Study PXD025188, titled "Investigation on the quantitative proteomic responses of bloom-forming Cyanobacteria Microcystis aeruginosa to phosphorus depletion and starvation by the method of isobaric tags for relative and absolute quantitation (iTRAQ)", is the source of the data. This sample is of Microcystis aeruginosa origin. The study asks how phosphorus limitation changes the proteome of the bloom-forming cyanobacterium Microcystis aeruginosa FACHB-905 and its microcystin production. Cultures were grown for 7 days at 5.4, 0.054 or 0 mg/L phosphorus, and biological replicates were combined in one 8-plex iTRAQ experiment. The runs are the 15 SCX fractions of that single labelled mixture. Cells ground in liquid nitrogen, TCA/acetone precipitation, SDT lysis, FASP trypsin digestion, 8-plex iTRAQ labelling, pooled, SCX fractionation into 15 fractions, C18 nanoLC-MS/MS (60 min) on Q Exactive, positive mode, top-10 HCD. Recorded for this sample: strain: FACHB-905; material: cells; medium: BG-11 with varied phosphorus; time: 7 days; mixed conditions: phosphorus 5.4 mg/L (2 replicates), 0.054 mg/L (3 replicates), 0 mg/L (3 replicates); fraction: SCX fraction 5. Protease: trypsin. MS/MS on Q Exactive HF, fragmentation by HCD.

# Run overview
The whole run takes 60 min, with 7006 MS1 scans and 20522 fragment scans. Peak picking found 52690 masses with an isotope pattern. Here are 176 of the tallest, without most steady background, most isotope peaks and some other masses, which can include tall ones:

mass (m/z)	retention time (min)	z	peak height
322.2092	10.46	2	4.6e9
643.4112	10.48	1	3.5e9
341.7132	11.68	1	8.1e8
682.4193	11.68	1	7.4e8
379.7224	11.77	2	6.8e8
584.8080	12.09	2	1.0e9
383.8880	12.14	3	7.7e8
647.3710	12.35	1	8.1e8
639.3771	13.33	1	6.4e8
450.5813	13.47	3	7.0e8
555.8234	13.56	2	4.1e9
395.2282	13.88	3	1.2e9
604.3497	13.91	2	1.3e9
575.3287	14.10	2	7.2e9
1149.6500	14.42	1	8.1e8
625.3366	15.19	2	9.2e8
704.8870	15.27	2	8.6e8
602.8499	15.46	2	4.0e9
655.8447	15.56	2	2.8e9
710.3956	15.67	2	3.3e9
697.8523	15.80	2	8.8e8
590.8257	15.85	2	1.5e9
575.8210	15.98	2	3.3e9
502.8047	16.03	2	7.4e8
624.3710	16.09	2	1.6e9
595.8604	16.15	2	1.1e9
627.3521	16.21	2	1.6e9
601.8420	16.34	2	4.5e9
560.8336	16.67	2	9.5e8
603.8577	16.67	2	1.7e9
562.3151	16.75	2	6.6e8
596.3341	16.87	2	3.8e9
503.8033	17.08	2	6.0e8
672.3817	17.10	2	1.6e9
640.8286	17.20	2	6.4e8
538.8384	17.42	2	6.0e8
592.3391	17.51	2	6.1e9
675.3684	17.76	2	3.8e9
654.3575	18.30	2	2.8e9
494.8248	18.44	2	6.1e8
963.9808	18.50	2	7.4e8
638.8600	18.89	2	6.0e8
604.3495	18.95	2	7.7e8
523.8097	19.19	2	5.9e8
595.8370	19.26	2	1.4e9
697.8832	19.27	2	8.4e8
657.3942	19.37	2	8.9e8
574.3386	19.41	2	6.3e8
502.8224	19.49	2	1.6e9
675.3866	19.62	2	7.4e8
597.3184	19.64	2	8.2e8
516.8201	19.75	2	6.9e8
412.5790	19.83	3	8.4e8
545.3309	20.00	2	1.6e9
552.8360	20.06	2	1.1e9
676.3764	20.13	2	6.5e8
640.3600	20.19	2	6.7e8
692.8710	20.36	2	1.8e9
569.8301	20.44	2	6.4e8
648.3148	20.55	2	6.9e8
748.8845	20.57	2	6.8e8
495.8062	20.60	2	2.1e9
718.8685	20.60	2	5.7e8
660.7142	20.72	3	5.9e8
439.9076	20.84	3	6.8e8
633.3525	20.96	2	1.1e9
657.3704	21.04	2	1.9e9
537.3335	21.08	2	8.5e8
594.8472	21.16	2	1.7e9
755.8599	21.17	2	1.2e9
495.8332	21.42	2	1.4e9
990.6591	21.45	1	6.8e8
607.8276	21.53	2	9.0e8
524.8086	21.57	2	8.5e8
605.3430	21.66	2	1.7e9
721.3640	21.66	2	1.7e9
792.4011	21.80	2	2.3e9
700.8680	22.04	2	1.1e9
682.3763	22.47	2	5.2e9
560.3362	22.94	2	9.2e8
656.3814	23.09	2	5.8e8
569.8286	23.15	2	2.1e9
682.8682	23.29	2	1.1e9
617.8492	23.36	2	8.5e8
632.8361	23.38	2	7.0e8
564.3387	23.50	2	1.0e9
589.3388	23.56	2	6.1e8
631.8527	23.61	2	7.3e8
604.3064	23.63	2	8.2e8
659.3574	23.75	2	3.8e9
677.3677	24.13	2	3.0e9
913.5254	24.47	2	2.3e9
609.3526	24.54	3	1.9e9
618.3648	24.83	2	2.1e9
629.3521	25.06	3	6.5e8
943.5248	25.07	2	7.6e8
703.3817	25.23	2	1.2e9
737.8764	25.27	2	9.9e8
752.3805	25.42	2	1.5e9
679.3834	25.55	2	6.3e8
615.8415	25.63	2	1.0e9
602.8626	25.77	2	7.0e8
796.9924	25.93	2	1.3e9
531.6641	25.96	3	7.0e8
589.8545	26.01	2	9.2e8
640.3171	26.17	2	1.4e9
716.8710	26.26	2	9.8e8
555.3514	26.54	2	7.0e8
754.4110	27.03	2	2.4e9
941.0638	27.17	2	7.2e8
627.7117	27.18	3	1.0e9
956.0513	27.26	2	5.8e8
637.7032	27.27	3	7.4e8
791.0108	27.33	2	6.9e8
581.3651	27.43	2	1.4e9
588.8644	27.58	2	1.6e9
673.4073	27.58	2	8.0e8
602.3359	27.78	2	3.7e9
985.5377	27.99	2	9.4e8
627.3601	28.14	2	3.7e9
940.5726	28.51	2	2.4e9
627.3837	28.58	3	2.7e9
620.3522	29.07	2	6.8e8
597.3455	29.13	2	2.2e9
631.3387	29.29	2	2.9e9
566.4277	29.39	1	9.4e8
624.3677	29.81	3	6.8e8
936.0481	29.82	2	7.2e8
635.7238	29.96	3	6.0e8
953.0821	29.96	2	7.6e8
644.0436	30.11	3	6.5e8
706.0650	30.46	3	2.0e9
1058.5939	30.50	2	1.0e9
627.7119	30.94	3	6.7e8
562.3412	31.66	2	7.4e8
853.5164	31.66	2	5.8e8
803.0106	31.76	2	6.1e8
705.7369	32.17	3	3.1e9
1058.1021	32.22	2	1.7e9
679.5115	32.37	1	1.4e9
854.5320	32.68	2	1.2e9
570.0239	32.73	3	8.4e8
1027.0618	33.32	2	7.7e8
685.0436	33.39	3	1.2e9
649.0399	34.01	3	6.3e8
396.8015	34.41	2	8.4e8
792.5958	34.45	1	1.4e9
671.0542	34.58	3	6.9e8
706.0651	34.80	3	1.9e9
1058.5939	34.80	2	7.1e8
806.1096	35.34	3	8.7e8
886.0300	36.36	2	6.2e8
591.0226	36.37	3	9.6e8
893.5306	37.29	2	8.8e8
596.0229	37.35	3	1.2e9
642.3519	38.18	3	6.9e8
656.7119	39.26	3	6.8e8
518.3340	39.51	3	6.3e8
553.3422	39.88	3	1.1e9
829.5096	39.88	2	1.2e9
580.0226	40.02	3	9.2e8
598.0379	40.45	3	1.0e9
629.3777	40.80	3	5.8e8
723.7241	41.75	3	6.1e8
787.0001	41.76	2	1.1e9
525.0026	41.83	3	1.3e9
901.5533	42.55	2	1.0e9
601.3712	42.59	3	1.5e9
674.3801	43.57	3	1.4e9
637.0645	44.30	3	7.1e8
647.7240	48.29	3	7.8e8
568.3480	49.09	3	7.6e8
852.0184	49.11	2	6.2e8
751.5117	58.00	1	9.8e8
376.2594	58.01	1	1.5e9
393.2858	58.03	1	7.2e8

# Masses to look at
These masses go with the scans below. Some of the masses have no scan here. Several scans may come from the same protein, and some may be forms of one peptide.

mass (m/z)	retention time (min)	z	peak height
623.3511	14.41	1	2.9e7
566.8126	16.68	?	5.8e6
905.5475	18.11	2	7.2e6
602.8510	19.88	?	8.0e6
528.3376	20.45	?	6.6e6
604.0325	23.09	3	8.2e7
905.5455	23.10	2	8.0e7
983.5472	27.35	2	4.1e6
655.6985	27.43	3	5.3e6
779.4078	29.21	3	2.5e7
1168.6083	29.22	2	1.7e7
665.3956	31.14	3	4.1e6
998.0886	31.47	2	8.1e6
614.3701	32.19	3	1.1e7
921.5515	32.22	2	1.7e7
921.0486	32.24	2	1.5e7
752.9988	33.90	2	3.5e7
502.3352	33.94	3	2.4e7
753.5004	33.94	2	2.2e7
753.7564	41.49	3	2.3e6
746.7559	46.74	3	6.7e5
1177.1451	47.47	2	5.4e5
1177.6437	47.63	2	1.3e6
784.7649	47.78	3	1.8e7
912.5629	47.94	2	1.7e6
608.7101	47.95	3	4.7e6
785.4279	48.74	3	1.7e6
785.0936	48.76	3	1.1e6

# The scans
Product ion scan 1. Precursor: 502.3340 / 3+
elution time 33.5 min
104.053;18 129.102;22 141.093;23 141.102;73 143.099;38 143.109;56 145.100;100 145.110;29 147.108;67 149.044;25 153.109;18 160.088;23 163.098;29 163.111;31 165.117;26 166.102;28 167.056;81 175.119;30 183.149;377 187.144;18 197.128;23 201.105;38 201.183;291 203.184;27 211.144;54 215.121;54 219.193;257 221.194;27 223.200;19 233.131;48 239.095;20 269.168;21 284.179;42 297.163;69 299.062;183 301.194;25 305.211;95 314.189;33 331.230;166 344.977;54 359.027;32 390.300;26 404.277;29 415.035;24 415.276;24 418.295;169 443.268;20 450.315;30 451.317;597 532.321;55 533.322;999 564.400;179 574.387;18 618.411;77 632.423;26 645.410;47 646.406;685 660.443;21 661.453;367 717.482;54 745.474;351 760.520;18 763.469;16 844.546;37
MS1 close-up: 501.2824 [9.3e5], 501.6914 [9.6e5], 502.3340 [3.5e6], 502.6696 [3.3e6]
Peptide: [+304.2054]-LDIVVPIK[+304.2054]
Reliability: 99%
Fragment ions:
533.322: b2
646.406: b3
451.317: y1
183.149: internal PI-CO
661.453: y3
745.474: b4
564.400: y2
418.295: b1
331.230: y3^2
305.211: cleaved tag
618.411: a3
211.144: internal PI
717.482: a4
844.546: b5
390.300: a1
197.128: internal VP
760.520: y4

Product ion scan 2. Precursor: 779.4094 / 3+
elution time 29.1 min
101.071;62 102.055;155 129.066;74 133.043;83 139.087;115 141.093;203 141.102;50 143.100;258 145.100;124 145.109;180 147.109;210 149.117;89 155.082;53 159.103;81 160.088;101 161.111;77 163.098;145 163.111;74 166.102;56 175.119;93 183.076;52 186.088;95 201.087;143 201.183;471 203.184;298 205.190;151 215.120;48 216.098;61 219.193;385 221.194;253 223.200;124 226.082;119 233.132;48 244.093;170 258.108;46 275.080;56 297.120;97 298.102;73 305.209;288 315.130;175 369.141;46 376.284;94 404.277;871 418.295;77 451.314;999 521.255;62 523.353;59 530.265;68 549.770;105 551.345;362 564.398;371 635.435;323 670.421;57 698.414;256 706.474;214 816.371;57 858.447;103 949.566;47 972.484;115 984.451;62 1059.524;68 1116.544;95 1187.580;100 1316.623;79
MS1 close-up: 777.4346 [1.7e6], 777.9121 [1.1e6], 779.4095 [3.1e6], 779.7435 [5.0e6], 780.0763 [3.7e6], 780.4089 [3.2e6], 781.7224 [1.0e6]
Peptide: [+304.2054]-VFFC[+57.0215]NSGAEANEAAIK[+304.2054]
Reliability: 99%
Fragment ions:
451.314: y1
404.277: b1
564.398: y2
551.345: b2
635.435: y3
305.209: cleaved tag
698.414: b3
706.474: y4
315.130: internal EAN
244.093: internal NE
102.055: immonium E
201.087: internal AE
226.082: internal NE-H2O
972.484: b5
858.447: b4
1187.580: b8
297.120: internal EAN-H2O
1116.544: b7
186.088: internal AN
376.284: a1
133.043: immonium C(cam)
1316.623: b9
129.066: internal GA
1059.524: b6
101.071: internal GA-CO
216.098: internal SGA
523.353: a2
670.421: a3
275.080: internal C[+57.0215]N
183.076: internal AE-H2O
949.566: y6
258.108: internal GAE

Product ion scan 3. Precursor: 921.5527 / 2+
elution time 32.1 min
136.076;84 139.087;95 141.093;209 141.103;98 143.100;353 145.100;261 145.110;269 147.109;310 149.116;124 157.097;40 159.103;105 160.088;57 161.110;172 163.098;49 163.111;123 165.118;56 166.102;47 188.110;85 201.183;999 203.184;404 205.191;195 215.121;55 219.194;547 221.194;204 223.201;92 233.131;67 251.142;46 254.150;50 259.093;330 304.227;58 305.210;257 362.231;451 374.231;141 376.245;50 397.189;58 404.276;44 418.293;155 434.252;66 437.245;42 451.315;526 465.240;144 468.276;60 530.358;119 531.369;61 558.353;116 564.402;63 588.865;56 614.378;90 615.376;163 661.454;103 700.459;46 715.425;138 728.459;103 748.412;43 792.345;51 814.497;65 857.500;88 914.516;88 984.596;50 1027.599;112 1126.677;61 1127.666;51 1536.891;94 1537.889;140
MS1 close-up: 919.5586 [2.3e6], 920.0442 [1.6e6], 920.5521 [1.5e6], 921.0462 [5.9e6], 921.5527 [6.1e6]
Peptide: [+304.2054]-GPVGLEGLVTYK[+304.2054] selected as M+1
Reliability: 99%
Fragment ions:
451.315: y1
362.231: b1
305.210: cleaved tag
615.376: b4
715.425: y3
530.358: a3
558.353: b3
1027.599: b8
728.459: b5
614.378: y2
914.516: b7
857.500: b6
136.076: immonium Y
814.497: y4
1126.677: b9
254.150: internal PVG
984.596: y6
700.459: a5

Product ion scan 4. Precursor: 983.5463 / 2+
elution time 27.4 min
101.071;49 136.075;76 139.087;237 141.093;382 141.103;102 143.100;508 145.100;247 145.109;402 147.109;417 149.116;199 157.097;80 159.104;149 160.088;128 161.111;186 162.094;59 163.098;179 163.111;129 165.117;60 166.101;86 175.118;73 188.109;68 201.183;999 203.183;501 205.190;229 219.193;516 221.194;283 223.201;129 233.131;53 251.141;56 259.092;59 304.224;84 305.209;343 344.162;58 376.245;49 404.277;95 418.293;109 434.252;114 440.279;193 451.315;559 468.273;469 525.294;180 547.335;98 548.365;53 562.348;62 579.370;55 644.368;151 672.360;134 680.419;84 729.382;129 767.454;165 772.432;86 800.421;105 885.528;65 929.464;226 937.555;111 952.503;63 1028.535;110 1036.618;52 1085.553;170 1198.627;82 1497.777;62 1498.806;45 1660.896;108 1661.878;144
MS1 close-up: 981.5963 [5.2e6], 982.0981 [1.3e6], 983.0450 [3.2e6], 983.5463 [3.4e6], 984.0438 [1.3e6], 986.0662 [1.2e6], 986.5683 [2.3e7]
Peptide: [+304.2054]-YGFGAEVGISTQK[+304.2054] selected as M+1
Reliability: 99%
Fragment ions:
451.315: y1
468.273: b1
305.209: cleaved tag
929.464: b6
440.279: a1
525.294: b2
1085.553: b8
767.454: y4
644.368: a3
672.360: b3
729.382: b4
937.555: y6
1028.535: b7
800.421: b5
680.419: y3
1198.627: b9
136.075: immonium Y
562.348: y2-NH3
579.370: y2
1036.618: y7
101.071: immonium Q

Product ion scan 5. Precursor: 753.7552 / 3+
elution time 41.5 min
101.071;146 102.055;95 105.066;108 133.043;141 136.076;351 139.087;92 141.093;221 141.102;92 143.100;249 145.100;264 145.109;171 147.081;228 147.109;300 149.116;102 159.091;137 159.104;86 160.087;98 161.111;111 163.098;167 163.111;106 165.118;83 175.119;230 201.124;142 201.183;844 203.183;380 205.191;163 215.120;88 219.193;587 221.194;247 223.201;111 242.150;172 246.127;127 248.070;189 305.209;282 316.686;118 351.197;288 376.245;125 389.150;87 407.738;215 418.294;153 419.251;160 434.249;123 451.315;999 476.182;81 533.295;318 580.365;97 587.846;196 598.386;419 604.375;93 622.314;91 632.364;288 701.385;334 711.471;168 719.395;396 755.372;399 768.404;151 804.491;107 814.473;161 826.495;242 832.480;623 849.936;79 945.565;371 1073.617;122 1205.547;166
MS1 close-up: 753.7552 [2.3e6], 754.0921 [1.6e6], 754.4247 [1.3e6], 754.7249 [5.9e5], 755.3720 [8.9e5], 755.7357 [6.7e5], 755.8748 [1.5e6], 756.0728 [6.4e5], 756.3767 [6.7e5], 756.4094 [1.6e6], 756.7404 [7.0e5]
Peptide: not identified

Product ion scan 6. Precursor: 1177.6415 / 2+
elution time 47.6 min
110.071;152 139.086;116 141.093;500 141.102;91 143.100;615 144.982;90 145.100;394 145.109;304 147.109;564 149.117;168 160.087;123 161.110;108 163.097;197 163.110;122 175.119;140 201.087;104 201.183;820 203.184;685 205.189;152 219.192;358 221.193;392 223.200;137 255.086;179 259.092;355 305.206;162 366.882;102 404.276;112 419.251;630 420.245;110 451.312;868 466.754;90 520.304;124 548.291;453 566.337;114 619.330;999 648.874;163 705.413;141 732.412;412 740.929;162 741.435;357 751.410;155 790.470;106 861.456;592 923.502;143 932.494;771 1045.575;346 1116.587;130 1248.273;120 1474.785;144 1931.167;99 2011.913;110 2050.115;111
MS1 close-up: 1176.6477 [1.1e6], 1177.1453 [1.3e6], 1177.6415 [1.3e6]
Peptide: [+304.2054]-NEALEAIAEALTANADK[+304.2054] selected as M+2
Reliability: 99%
Fragment ions:
619.330: b3
451.312: y1
932.494: b6
419.251: b1
861.456: b5
548.291: b2
732.412: b4
1045.575: b7
751.410: y4
1474.785: y12-NH3
923.502: y6
520.304: a2
566.337: y2

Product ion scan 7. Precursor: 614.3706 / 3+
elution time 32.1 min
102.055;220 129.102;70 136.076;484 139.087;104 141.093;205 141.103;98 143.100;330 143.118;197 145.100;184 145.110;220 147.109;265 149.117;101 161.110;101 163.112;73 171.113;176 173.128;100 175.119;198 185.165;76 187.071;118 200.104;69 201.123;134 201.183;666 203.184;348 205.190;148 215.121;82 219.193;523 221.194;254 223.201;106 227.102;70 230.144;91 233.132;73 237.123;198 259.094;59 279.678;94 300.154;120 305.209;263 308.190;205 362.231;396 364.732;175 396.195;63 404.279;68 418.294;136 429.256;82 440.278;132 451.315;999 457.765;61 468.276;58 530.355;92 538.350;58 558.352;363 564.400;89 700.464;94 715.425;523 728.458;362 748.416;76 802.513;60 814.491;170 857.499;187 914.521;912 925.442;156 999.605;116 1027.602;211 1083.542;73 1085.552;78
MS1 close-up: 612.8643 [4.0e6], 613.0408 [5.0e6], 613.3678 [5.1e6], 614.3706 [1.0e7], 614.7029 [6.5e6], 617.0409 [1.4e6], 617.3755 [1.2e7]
Peptide: [+304.2054]-GPVGLEGLVTYK[+304.2054]
Reliability: 99%
Fragment ions:
451.315: y1
914.521: b7
715.425: y3
136.076: immonium Y
362.231: b1
558.352: b3
728.458: b5
305.209: cleaved tag
102.055: immonium E
1027.602: b8
857.499: b6
814.491: y4
300.154: internal GLE
999.605: a8
700.464: a5
530.355: a3

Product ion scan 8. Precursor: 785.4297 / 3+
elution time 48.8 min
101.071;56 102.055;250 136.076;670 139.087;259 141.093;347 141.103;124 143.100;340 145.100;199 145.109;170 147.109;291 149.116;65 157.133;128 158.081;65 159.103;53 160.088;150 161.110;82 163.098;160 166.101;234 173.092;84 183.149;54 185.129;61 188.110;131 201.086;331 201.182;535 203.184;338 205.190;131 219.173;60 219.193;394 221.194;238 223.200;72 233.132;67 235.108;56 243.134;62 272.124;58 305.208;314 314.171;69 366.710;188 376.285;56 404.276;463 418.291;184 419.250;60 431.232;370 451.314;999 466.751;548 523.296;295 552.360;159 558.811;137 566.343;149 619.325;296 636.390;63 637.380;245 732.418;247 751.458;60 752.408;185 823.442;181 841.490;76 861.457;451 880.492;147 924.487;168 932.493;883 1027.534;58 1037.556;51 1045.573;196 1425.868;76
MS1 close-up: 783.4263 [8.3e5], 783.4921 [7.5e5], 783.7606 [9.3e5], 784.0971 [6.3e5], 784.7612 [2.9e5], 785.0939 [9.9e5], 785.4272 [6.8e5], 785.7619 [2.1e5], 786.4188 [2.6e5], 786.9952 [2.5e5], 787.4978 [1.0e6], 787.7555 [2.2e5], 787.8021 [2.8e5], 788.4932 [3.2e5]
Peptide: [+304.2054]-NEALEAIAEALTAN[+0.9840]ADK[+304.2054] selected as M+1
Reliability: 90%
Fragment ions:
451.314: y1
932.493: b6
861.457: b5
619.325: b3
102.055: immonium E
732.418: b4
637.380: y3
1045.573: b7
752.408: y4
823.442: y5
924.487: y6
566.343: y2
314.171: internal EAL
419.250: b1
272.124: internal AEA
1037.556: y7

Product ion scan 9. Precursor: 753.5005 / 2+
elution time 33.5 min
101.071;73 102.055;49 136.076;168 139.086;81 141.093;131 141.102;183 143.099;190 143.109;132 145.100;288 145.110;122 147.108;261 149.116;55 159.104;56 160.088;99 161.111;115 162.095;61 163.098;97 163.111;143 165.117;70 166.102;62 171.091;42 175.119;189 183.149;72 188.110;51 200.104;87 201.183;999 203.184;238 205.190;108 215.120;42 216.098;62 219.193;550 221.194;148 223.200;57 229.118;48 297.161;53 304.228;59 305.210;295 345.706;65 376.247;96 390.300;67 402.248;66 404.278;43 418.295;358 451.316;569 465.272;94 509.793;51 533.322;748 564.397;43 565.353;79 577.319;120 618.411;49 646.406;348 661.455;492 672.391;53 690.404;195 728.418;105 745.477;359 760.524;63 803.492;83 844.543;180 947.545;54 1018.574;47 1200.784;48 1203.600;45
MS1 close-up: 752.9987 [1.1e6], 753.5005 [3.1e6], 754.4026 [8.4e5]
Peptide: [+304.2054]-LDIVVPIK[+304.2054] selected as M+1
Reliability: 99%
Fragment ions:
533.322: b2
451.316: y1
661.455: y3
745.477: b4
418.295: b1
646.406: b3
305.210: cleaved tag
844.543: b5
390.300: a1
760.524: y4
618.411: a3
564.397: y2

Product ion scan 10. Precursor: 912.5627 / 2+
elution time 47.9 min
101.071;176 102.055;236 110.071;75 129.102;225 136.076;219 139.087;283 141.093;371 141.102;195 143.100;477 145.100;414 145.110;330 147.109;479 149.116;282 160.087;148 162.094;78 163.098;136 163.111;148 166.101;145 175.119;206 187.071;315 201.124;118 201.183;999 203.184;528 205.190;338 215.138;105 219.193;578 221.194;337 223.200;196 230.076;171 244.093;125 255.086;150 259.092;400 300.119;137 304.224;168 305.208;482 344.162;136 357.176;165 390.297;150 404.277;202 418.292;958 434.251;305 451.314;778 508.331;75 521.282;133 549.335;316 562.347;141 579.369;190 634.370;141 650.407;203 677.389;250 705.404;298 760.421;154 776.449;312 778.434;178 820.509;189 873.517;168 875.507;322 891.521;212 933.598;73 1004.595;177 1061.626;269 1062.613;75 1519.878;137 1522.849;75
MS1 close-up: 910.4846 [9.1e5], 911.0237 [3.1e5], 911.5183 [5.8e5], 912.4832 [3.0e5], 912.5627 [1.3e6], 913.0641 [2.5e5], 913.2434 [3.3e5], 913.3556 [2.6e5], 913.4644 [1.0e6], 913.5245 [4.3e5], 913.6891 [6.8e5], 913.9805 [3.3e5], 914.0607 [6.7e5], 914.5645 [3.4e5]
Peptide: [+304.2054]-LMQTLLGIAQK[+304.2054]
Reliability: 99%
Fragment ions:
418.292: b1
451.314: y1
305.208: cleaved tag
549.335: b2
1061.626: b7
677.389: b3
891.521: b5
650.407: y3
579.369: y2
820.509: y5
778.434: b4
1004.595: b6
101.071: immonium Q
873.517: b5-H2O
760.421: b4-H2O
390.297: a1
562.347: y2-NH3
933.598: y6

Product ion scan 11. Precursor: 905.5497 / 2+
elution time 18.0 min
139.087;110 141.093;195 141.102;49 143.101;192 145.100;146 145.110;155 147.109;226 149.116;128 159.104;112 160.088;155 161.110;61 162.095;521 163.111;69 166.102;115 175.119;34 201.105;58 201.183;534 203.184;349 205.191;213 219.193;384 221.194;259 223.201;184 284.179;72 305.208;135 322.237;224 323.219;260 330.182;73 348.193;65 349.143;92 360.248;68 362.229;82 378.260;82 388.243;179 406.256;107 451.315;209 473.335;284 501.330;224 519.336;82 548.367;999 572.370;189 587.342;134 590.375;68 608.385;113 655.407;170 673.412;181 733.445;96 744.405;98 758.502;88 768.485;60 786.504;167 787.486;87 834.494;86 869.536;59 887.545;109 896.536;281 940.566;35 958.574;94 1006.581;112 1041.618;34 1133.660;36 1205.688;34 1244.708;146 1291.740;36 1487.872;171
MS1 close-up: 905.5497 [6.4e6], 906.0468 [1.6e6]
Peptide: [+304.2054]-TLATITATGQPK[+304.2054]
Reliability: 99%
Fragment ions:
548.367: y2
896.536: p-H2O^2
501.330: b2-H2O
451.315: y1
572.370: b3-H2O
673.412: b4-H2O
786.504: b5-H2O
1244.708: b10-H2O
305.208: cleaved tag
1006.581: y7
887.545: b6-H2O
406.256: b1
733.445: y4
958.574: b7-H2O
834.494: y5
519.336: b2
378.260: a1
590.375: b3
1291.740: y10

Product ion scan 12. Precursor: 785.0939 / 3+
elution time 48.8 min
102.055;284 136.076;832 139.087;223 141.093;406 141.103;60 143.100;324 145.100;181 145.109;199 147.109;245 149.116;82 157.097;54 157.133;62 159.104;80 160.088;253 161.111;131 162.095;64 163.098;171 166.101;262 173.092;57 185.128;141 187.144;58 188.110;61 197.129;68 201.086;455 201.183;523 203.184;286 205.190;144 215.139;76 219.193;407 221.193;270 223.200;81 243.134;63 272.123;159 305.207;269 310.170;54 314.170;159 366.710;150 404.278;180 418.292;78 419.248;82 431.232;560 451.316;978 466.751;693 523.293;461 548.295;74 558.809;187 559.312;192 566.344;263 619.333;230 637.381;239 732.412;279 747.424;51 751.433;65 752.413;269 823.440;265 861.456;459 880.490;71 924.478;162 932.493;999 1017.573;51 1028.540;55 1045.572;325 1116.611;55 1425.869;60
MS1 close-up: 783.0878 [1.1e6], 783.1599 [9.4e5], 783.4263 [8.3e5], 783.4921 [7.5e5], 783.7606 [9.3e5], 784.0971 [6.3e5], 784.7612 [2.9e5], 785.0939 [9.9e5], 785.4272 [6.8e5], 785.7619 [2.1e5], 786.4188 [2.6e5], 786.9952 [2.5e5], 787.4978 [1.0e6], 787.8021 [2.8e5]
Peptide: [+304.2054]-NEALEAIAEALTAN[+0.9840]ADK[+304.2054]
Reliability: 98%
Fragment ions:
932.493: b6
451.316: y1
861.456: b5
1045.572: b7
102.055: immonium E
732.412: b4
752.413: y4
823.440: y5
566.344: y2
637.381: y3
619.333: b3
924.478: y6
272.123: internal AEA
314.170: internal EAL
419.248: b1
548.295: b2
1116.611: b8
1028.540: b7-NH3

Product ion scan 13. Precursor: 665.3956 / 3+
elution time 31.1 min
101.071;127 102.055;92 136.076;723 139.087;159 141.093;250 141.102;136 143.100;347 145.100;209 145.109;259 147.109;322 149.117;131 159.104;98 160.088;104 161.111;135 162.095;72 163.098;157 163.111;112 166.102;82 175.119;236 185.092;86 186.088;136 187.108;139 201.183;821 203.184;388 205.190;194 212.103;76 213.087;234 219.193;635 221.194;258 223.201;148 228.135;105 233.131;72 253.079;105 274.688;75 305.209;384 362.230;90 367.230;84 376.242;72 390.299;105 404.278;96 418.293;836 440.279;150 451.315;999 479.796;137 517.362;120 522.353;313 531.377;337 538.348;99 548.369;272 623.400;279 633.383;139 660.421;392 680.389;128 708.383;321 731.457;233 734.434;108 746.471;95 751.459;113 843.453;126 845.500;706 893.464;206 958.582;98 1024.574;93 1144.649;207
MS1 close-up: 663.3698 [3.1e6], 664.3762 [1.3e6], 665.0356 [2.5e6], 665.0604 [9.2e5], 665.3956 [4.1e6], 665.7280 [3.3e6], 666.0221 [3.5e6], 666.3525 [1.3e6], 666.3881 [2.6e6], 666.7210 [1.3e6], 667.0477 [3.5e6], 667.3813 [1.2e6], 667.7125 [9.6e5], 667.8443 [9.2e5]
Peptide: [+304.2054]-ILEANIADVQTAK[+304.2054]
Reliability: 99%
Fragment ions:
451.315: y1
418.293: b1
845.500: b5
660.421: b3
305.209: cleaved tag
531.377: b2
522.353: y2
623.400: y3
731.457: b4
1144.649: b8
101.071: immonium Q
751.459: y4
734.434: y4-NH3
390.299: a1
958.582: b6
102.055: immonium E
367.230: y4-H2O^2

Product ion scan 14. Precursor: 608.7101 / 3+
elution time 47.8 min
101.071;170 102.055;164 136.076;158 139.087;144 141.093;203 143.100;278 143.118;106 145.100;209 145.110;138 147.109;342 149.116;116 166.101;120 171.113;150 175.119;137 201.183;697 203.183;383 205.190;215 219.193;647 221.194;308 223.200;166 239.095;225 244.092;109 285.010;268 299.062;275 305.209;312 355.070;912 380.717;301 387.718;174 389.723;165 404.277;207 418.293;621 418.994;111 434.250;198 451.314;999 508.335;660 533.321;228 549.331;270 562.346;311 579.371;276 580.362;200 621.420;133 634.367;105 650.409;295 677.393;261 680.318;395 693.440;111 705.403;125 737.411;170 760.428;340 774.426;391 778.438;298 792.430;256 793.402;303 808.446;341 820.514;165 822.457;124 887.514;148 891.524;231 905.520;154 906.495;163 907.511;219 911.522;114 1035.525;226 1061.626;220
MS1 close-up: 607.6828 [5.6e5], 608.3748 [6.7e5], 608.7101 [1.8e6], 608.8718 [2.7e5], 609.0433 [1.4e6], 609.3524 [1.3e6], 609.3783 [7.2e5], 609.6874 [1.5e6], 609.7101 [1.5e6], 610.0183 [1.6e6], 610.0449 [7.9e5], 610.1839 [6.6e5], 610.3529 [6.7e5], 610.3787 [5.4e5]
Same neutral mass as scan 10, in a different charge state and at about the same time. Shared peaks include scan 10's b3, b4, b5, b7, y1, y2, y3 and y5.
Peptide: [+304.2054]-LMQTLLGIAQK[+304.2054]
Reliability: 99%
Fragment ions:
451.314: y1
418.293: b1
760.428: b4-H2O
305.209: cleaved tag
562.346: y2-NH3
778.438: b4
650.409: y3
579.371: y2
549.331: b2
677.393: b3
891.524: b5
1061.626: b7
101.071: immonium Q
820.514: y5
Another precursor seems to contribute: [+304.2054]-EVTASLVGADAGK[+304.2054] [z=3] - y2 508.335, b2 533.321, b3 634.367, b4 705.403, b5 792.430, y6 822.457, b6 905.520

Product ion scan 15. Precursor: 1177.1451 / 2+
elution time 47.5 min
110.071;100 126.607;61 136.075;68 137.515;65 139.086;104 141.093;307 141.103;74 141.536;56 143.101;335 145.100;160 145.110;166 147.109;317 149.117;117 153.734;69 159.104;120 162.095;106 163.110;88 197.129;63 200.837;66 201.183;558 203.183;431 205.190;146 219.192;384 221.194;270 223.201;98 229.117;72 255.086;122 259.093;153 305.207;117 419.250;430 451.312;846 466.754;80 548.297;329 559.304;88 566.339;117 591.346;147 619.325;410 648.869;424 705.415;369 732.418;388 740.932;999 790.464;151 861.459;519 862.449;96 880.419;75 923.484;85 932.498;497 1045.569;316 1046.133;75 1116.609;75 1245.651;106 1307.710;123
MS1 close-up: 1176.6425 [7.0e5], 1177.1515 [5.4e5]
Peptide: [+304.2054]-NEALEAIAEALTANADK[+304.2054] selected as M+1
Reliability: 99%
Fragment ions:
451.312: y1
861.459: b5
932.498: b6
419.250: b1
619.325: b3
732.418: b4
548.297: b2
1045.569: b7
591.346: a3
1307.710: y10
566.339: y2
1245.651: b9
923.484: y6
1116.609: b8

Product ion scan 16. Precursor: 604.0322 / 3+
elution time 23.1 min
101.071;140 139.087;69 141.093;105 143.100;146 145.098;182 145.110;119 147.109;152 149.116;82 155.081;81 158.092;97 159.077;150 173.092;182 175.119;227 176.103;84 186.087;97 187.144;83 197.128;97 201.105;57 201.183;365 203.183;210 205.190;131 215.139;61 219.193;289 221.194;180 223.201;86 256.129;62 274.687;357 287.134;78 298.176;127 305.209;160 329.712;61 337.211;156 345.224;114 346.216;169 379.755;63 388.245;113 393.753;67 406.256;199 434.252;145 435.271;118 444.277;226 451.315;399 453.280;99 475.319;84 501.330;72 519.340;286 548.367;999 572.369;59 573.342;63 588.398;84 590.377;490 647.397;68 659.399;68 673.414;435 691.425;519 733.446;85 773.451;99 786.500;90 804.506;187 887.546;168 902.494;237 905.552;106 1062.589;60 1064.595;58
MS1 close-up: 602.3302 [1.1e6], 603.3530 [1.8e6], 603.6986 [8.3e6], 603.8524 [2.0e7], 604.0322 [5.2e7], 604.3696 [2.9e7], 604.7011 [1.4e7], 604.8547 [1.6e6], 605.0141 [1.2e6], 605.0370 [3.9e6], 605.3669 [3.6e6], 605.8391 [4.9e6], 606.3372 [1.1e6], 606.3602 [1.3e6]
Same neutral mass as scan 11, at another charge, but 5 min later. Shared peaks include that scan's b1, b2, b3, y1, y2 and y4.
Peptide: [+304.2054]-TLATITATGQPK[+304.2054]
Reliability: 99%
Fragment ions:
548.367: y2
691.425: b4
590.377: b3
673.414: b4-H2O
451.315: y1
274.687: y2^2
519.340: b2
406.256: b1
804.506: b5
173.092: internal AT
887.546: b6-H2O
305.209: cleaved tag
159.077: internal TG
101.071: immonium Q
905.552: b6
186.087: internal GQ
158.092: internal GQ-CO
197.128: internal TI-H2O
786.500: b5-H2O
733.446: y4
187.144: internal TI-CO
155.081: internal AT-H2O
287.134: internal TGQ
501.330: b2-H2O
659.399: y3-NH3
215.139: internal TI
572.369: b3-H2O

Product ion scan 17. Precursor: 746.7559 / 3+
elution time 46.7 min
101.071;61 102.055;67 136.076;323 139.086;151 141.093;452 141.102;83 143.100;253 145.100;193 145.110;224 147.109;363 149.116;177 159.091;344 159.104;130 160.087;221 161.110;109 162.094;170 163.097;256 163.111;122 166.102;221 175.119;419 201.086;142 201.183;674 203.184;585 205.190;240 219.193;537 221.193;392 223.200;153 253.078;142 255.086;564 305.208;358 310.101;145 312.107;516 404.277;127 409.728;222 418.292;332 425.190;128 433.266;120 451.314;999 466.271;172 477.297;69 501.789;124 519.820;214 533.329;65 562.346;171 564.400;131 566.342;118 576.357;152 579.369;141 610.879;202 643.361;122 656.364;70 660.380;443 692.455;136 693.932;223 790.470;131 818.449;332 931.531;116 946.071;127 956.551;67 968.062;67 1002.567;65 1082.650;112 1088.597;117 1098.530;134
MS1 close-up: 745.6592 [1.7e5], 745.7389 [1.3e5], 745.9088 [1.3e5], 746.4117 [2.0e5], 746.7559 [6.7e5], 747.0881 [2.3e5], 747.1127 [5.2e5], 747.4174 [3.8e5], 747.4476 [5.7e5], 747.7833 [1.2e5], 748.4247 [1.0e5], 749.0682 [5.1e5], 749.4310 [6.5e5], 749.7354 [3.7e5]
Peptide: [+304.2054]-EALEAIAEALTANADK[+304.2054]
Reliability: 65%
Other possibilities: another sequence or form, 35%
Fragment ions:
451.314: y1
305.208: cleaved tag
818.449: b5
566.342: y2
931.531: b6
477.297: a2
102.055: immonium E
1002.567: b7

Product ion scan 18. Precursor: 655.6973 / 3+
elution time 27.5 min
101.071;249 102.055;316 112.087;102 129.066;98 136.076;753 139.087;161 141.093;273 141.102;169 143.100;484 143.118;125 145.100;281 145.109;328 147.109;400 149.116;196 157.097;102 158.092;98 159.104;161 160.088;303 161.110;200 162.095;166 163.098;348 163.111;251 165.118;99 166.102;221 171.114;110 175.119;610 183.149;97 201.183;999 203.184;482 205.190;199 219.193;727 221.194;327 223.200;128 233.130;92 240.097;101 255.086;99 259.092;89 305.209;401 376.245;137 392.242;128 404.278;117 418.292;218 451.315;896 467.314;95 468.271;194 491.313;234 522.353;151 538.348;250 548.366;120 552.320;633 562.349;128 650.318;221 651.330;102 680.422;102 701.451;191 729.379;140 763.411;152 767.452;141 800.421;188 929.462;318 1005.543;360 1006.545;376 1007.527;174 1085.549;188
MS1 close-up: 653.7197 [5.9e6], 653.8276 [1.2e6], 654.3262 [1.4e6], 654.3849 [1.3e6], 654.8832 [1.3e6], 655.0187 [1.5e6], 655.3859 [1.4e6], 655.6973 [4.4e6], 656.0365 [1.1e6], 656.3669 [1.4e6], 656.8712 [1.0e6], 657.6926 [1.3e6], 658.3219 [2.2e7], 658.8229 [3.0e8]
Peptide: [+304.2054]-YGFGAEVGISTQK[+304.2054]
Reliability: 99%
Fragment ions:
451.315: y1
136.076: immonium Y
305.209: cleaved tag
929.462: b6
102.055: immonium E
101.071: immonium Q
468.271: b1
800.421: b5
1085.549: b8
767.452: y4
729.379: b4
562.349: y2-NH3
680.422: y3

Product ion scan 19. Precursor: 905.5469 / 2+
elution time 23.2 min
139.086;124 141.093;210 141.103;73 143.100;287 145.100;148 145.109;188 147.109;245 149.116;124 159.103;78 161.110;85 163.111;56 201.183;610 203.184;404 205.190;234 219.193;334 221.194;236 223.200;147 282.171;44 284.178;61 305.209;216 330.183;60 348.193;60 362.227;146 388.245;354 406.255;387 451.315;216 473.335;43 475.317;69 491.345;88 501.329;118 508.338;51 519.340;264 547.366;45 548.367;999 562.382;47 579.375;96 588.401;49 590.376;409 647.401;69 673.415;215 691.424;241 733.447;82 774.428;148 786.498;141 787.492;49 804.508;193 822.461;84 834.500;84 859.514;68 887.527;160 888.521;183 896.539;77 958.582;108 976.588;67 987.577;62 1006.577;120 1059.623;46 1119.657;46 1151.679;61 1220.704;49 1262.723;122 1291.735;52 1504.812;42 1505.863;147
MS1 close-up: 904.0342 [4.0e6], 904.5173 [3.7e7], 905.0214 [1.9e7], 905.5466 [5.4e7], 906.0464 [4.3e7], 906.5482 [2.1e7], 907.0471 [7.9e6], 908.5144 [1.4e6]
The same neutral mass as scan 16, at another charge and at about the same time. The peaks in common include scan 16's b1, b2, b3, b4, b5, y1, y2 and y4.
Peptide: [+304.2054]-TLATITATGQPK[+304.2054]
Reliability: 99%
Fragment ions:
548.367: y2
590.376: b3
406.255: b1
519.340: b2
691.424: b4
305.209: cleaved tag
451.315: y1
673.415: b4-H2O
804.508: b5
887.527: y6-H2O
786.498: b5-H2O
1262.723: b10
1006.577: y7
501.329: b2-H2O
958.582: b7-H2O
491.345: a2
834.500: y5
733.447: y4
896.539: p-H2O^2
976.588: b7
1291.735: y10
1220.704: y9
562.382: a3
1059.623: b8-H2O
1119.657: y8

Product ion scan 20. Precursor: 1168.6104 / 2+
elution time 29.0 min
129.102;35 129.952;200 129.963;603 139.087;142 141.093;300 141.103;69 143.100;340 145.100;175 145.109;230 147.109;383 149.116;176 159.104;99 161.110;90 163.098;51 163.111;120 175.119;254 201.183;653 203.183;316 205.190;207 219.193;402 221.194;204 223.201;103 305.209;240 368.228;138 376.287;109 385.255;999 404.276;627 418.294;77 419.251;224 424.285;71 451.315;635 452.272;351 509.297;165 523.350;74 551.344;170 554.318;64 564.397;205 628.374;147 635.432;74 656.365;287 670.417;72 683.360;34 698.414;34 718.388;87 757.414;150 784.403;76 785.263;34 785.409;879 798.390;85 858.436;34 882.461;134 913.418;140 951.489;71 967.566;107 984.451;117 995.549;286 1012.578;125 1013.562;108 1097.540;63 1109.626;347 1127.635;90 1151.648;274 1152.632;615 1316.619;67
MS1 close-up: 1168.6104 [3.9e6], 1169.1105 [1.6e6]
The same neutral mass as scan 2, in a different charge state and at about the same time. Recurring here: scan 2's b1, b2, b3, b4, b9, y1, y2 and y3.
Peptide: [+304.2054]-VFFC[+57.0215]NSGAEANEAAIK[+304.2054]
Reliability: 99%
Fragment ions:
451.315: y1
404.276: b1
305.209: cleaved tag
564.397: y2
551.344: b2
376.287: a1
523.350: a2
635.432: y3
670.417: a3
1316.619: b9
858.436: b4
698.414: b3

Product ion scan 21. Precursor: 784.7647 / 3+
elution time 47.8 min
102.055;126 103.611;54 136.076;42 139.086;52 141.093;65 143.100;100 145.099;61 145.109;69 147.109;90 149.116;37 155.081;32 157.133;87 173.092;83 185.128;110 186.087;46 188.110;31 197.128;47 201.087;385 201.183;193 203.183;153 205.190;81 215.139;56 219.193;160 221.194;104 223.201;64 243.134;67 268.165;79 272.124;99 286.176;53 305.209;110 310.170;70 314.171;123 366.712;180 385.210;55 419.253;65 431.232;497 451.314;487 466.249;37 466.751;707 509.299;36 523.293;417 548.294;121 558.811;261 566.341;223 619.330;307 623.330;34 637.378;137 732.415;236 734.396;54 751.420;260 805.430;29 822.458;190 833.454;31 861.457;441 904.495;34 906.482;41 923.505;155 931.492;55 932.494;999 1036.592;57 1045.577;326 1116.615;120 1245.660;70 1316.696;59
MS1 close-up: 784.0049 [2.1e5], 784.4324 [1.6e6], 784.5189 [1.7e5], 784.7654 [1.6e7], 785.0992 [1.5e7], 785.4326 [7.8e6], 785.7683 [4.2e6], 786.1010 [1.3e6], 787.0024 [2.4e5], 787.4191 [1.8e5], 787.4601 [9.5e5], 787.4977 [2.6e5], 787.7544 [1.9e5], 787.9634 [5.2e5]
Relative to scan 12, this peptide measures about 0.99 Da lighter. Recurring here: that scan's b4, b5, b6, b7, b8, y1, y2 and y3. Shifted by that mass: that scan's y4 to 751.420, y5 to 822.458, y6 to 923.505.
Peptide: [+304.2054]-NEALEAIAEALTANADK[+304.2054]
Reliability: 99%
Fragment ions:
932.494: b6
451.314: y1
861.457: b5
201.087: internal EA
1045.577: b7
619.330: b3
751.420: y4
732.415: b4
566.341: y2
822.458: y5
923.505: y6
637.378: y3
102.055: immonium E
314.171: internal EAL
548.294: b2
1116.615: b8
305.209: cleaved tag
185.128: internal AL
272.124: internal AEA
157.133: internal AL-CO
173.092: internal TA
268.165: internal ALT-H2O
1245.660: b9
243.134: internal LE
419.253: b1
1316.696: b10
1036.592: y7
215.139: internal LT
734.396: y4-NH3
286.176: internal ALT
197.128: internal LT-H2O
186.087: internal AN
906.482: y6-NH3
904.495: a6
155.081: internal TA-H2O
805.430: y5-NH3

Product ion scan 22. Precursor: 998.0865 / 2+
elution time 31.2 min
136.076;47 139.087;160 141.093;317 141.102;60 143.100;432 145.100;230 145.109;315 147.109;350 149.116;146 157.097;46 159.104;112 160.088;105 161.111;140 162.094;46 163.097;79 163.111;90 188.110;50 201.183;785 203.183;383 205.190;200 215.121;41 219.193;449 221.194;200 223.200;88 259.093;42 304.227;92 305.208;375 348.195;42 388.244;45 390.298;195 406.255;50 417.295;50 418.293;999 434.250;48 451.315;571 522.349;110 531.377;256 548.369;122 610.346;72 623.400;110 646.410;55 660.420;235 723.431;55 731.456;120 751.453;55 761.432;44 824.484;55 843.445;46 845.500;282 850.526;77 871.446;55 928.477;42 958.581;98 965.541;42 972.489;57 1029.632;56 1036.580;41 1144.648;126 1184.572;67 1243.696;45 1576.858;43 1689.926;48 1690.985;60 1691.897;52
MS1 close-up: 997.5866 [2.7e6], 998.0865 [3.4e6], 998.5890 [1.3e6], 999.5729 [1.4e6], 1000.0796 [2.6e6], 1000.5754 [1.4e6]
Peptide: [+304.2054]-ILEANIADVQTAK[+304.2054] selected as M+1
Reliability: 99%
Fragment ions:
418.293: b1
451.315: y1
305.208: cleaved tag
845.500: b5
531.377: b2
660.420: b3
390.298: a1
1144.648: b8
731.456: b4
522.349: y2
623.400: y3
958.581: b6
850.526: y5
1029.632: b7
751.453: y4
1243.696: b9
1576.858: y12
965.541: y6
1036.580: y7

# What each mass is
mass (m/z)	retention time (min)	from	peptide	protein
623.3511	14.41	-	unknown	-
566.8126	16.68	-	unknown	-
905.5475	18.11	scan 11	[+304.2054]-TLATITATGQPK[+304.2054]	argD
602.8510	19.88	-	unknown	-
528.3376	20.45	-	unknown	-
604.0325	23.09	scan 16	[+304.2054]-TLATITATGQPK[+304.2054]	argD
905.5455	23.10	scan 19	[+304.2054]-TLATITATGQPK[+304.2054]	argD
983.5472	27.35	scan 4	[+304.2054]-YGFGAEVGISTQK[+304.2054] selected as M+1	proA
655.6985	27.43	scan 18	[+304.2054]-YGFGAEVGISTQK[+304.2054]	proA
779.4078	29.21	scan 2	[+304.2054]-VFFC[+57.0215]NSGAEANEAAIK[+304.2054]	argD
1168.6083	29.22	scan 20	[+304.2054]-VFFC[+57.0215]NSGAEANEAAIK[+304.2054]	argD
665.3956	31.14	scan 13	[+304.2054]-ILEANIADVQTAK[+304.2054]	proA
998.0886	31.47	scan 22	[+304.2054]-ILEANIADVQTAK[+304.2054] selected as M+1	proA
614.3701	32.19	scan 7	[+304.2054]-GPVGLEGLVTYK[+304.2054]	proA
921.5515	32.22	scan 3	[+304.2054]-GPVGLEGLVTYK[+304.2054] selected as M+1	proA
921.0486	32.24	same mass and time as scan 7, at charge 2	[+304.2054]-GPVGLEGLVTYK[+304.2054]	proA
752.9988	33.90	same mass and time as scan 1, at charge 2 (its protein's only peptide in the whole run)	[+304.2054]-LDIVVPIK[+304.2054]	rplY (rests on one peptide)
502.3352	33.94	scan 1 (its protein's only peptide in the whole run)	[+304.2054]-LDIVVPIK[+304.2054]	rplY (rests on one peptide)
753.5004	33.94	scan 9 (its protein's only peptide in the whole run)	[+304.2054]-LDIVVPIK[+304.2054] selected as M+1	rplY (rests on one peptide)
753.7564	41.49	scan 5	unknown	-
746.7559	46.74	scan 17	[+304.2054]-EALEAIAEALTANADK[+304.2054] (uncertain)	proA, if the peptide is right
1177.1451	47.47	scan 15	[+304.2054]-NEALEAIAEALTANADK[+304.2054] selected as M+1	proA
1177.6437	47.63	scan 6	[+304.2054]-NEALEAIAEALTANADK[+304.2054] selected as M+2	proA
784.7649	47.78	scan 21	[+304.2054]-NEALEAIAEALTANADK[+304.2054]	proA
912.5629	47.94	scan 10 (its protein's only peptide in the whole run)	[+304.2054]-LMQTLLGIAQK[+304.2054]	Protein kinase domain-containing protein (B0JTI3) (rests on one peptide)
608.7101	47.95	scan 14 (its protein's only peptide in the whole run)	[+304.2054]-LMQTLLGIAQK[+304.2054]	Protein kinase domain-containing protein (B0JTI3) (rests on one peptide)
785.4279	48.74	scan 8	[+304.2054]-NEALEAIAEALTAN[+0.9840]ADK[+304.2054] selected as M+1	proA
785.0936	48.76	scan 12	[+304.2054]-NEALEAIAEALTAN[+0.9840]ADK[+304.2054]	proA

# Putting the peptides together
- Scans 2, 11, 16, 19 and 20: 2 peptides of Acetylornithine aminotransferase (argD, B0JV60). These scans cover residues 118-133 and 162-173 of its 427 residues.
- Scans 3, 4, 6, 7, 8, 12, 13, 15, 18, 21 and 22: 4 peptides of Gamma-glutamyl phosphate reductase (proA, B0JWW5). These scans cover residues 31-60, 377-389 and 394-405 of its 431 residues. Scan 17 may belong here too.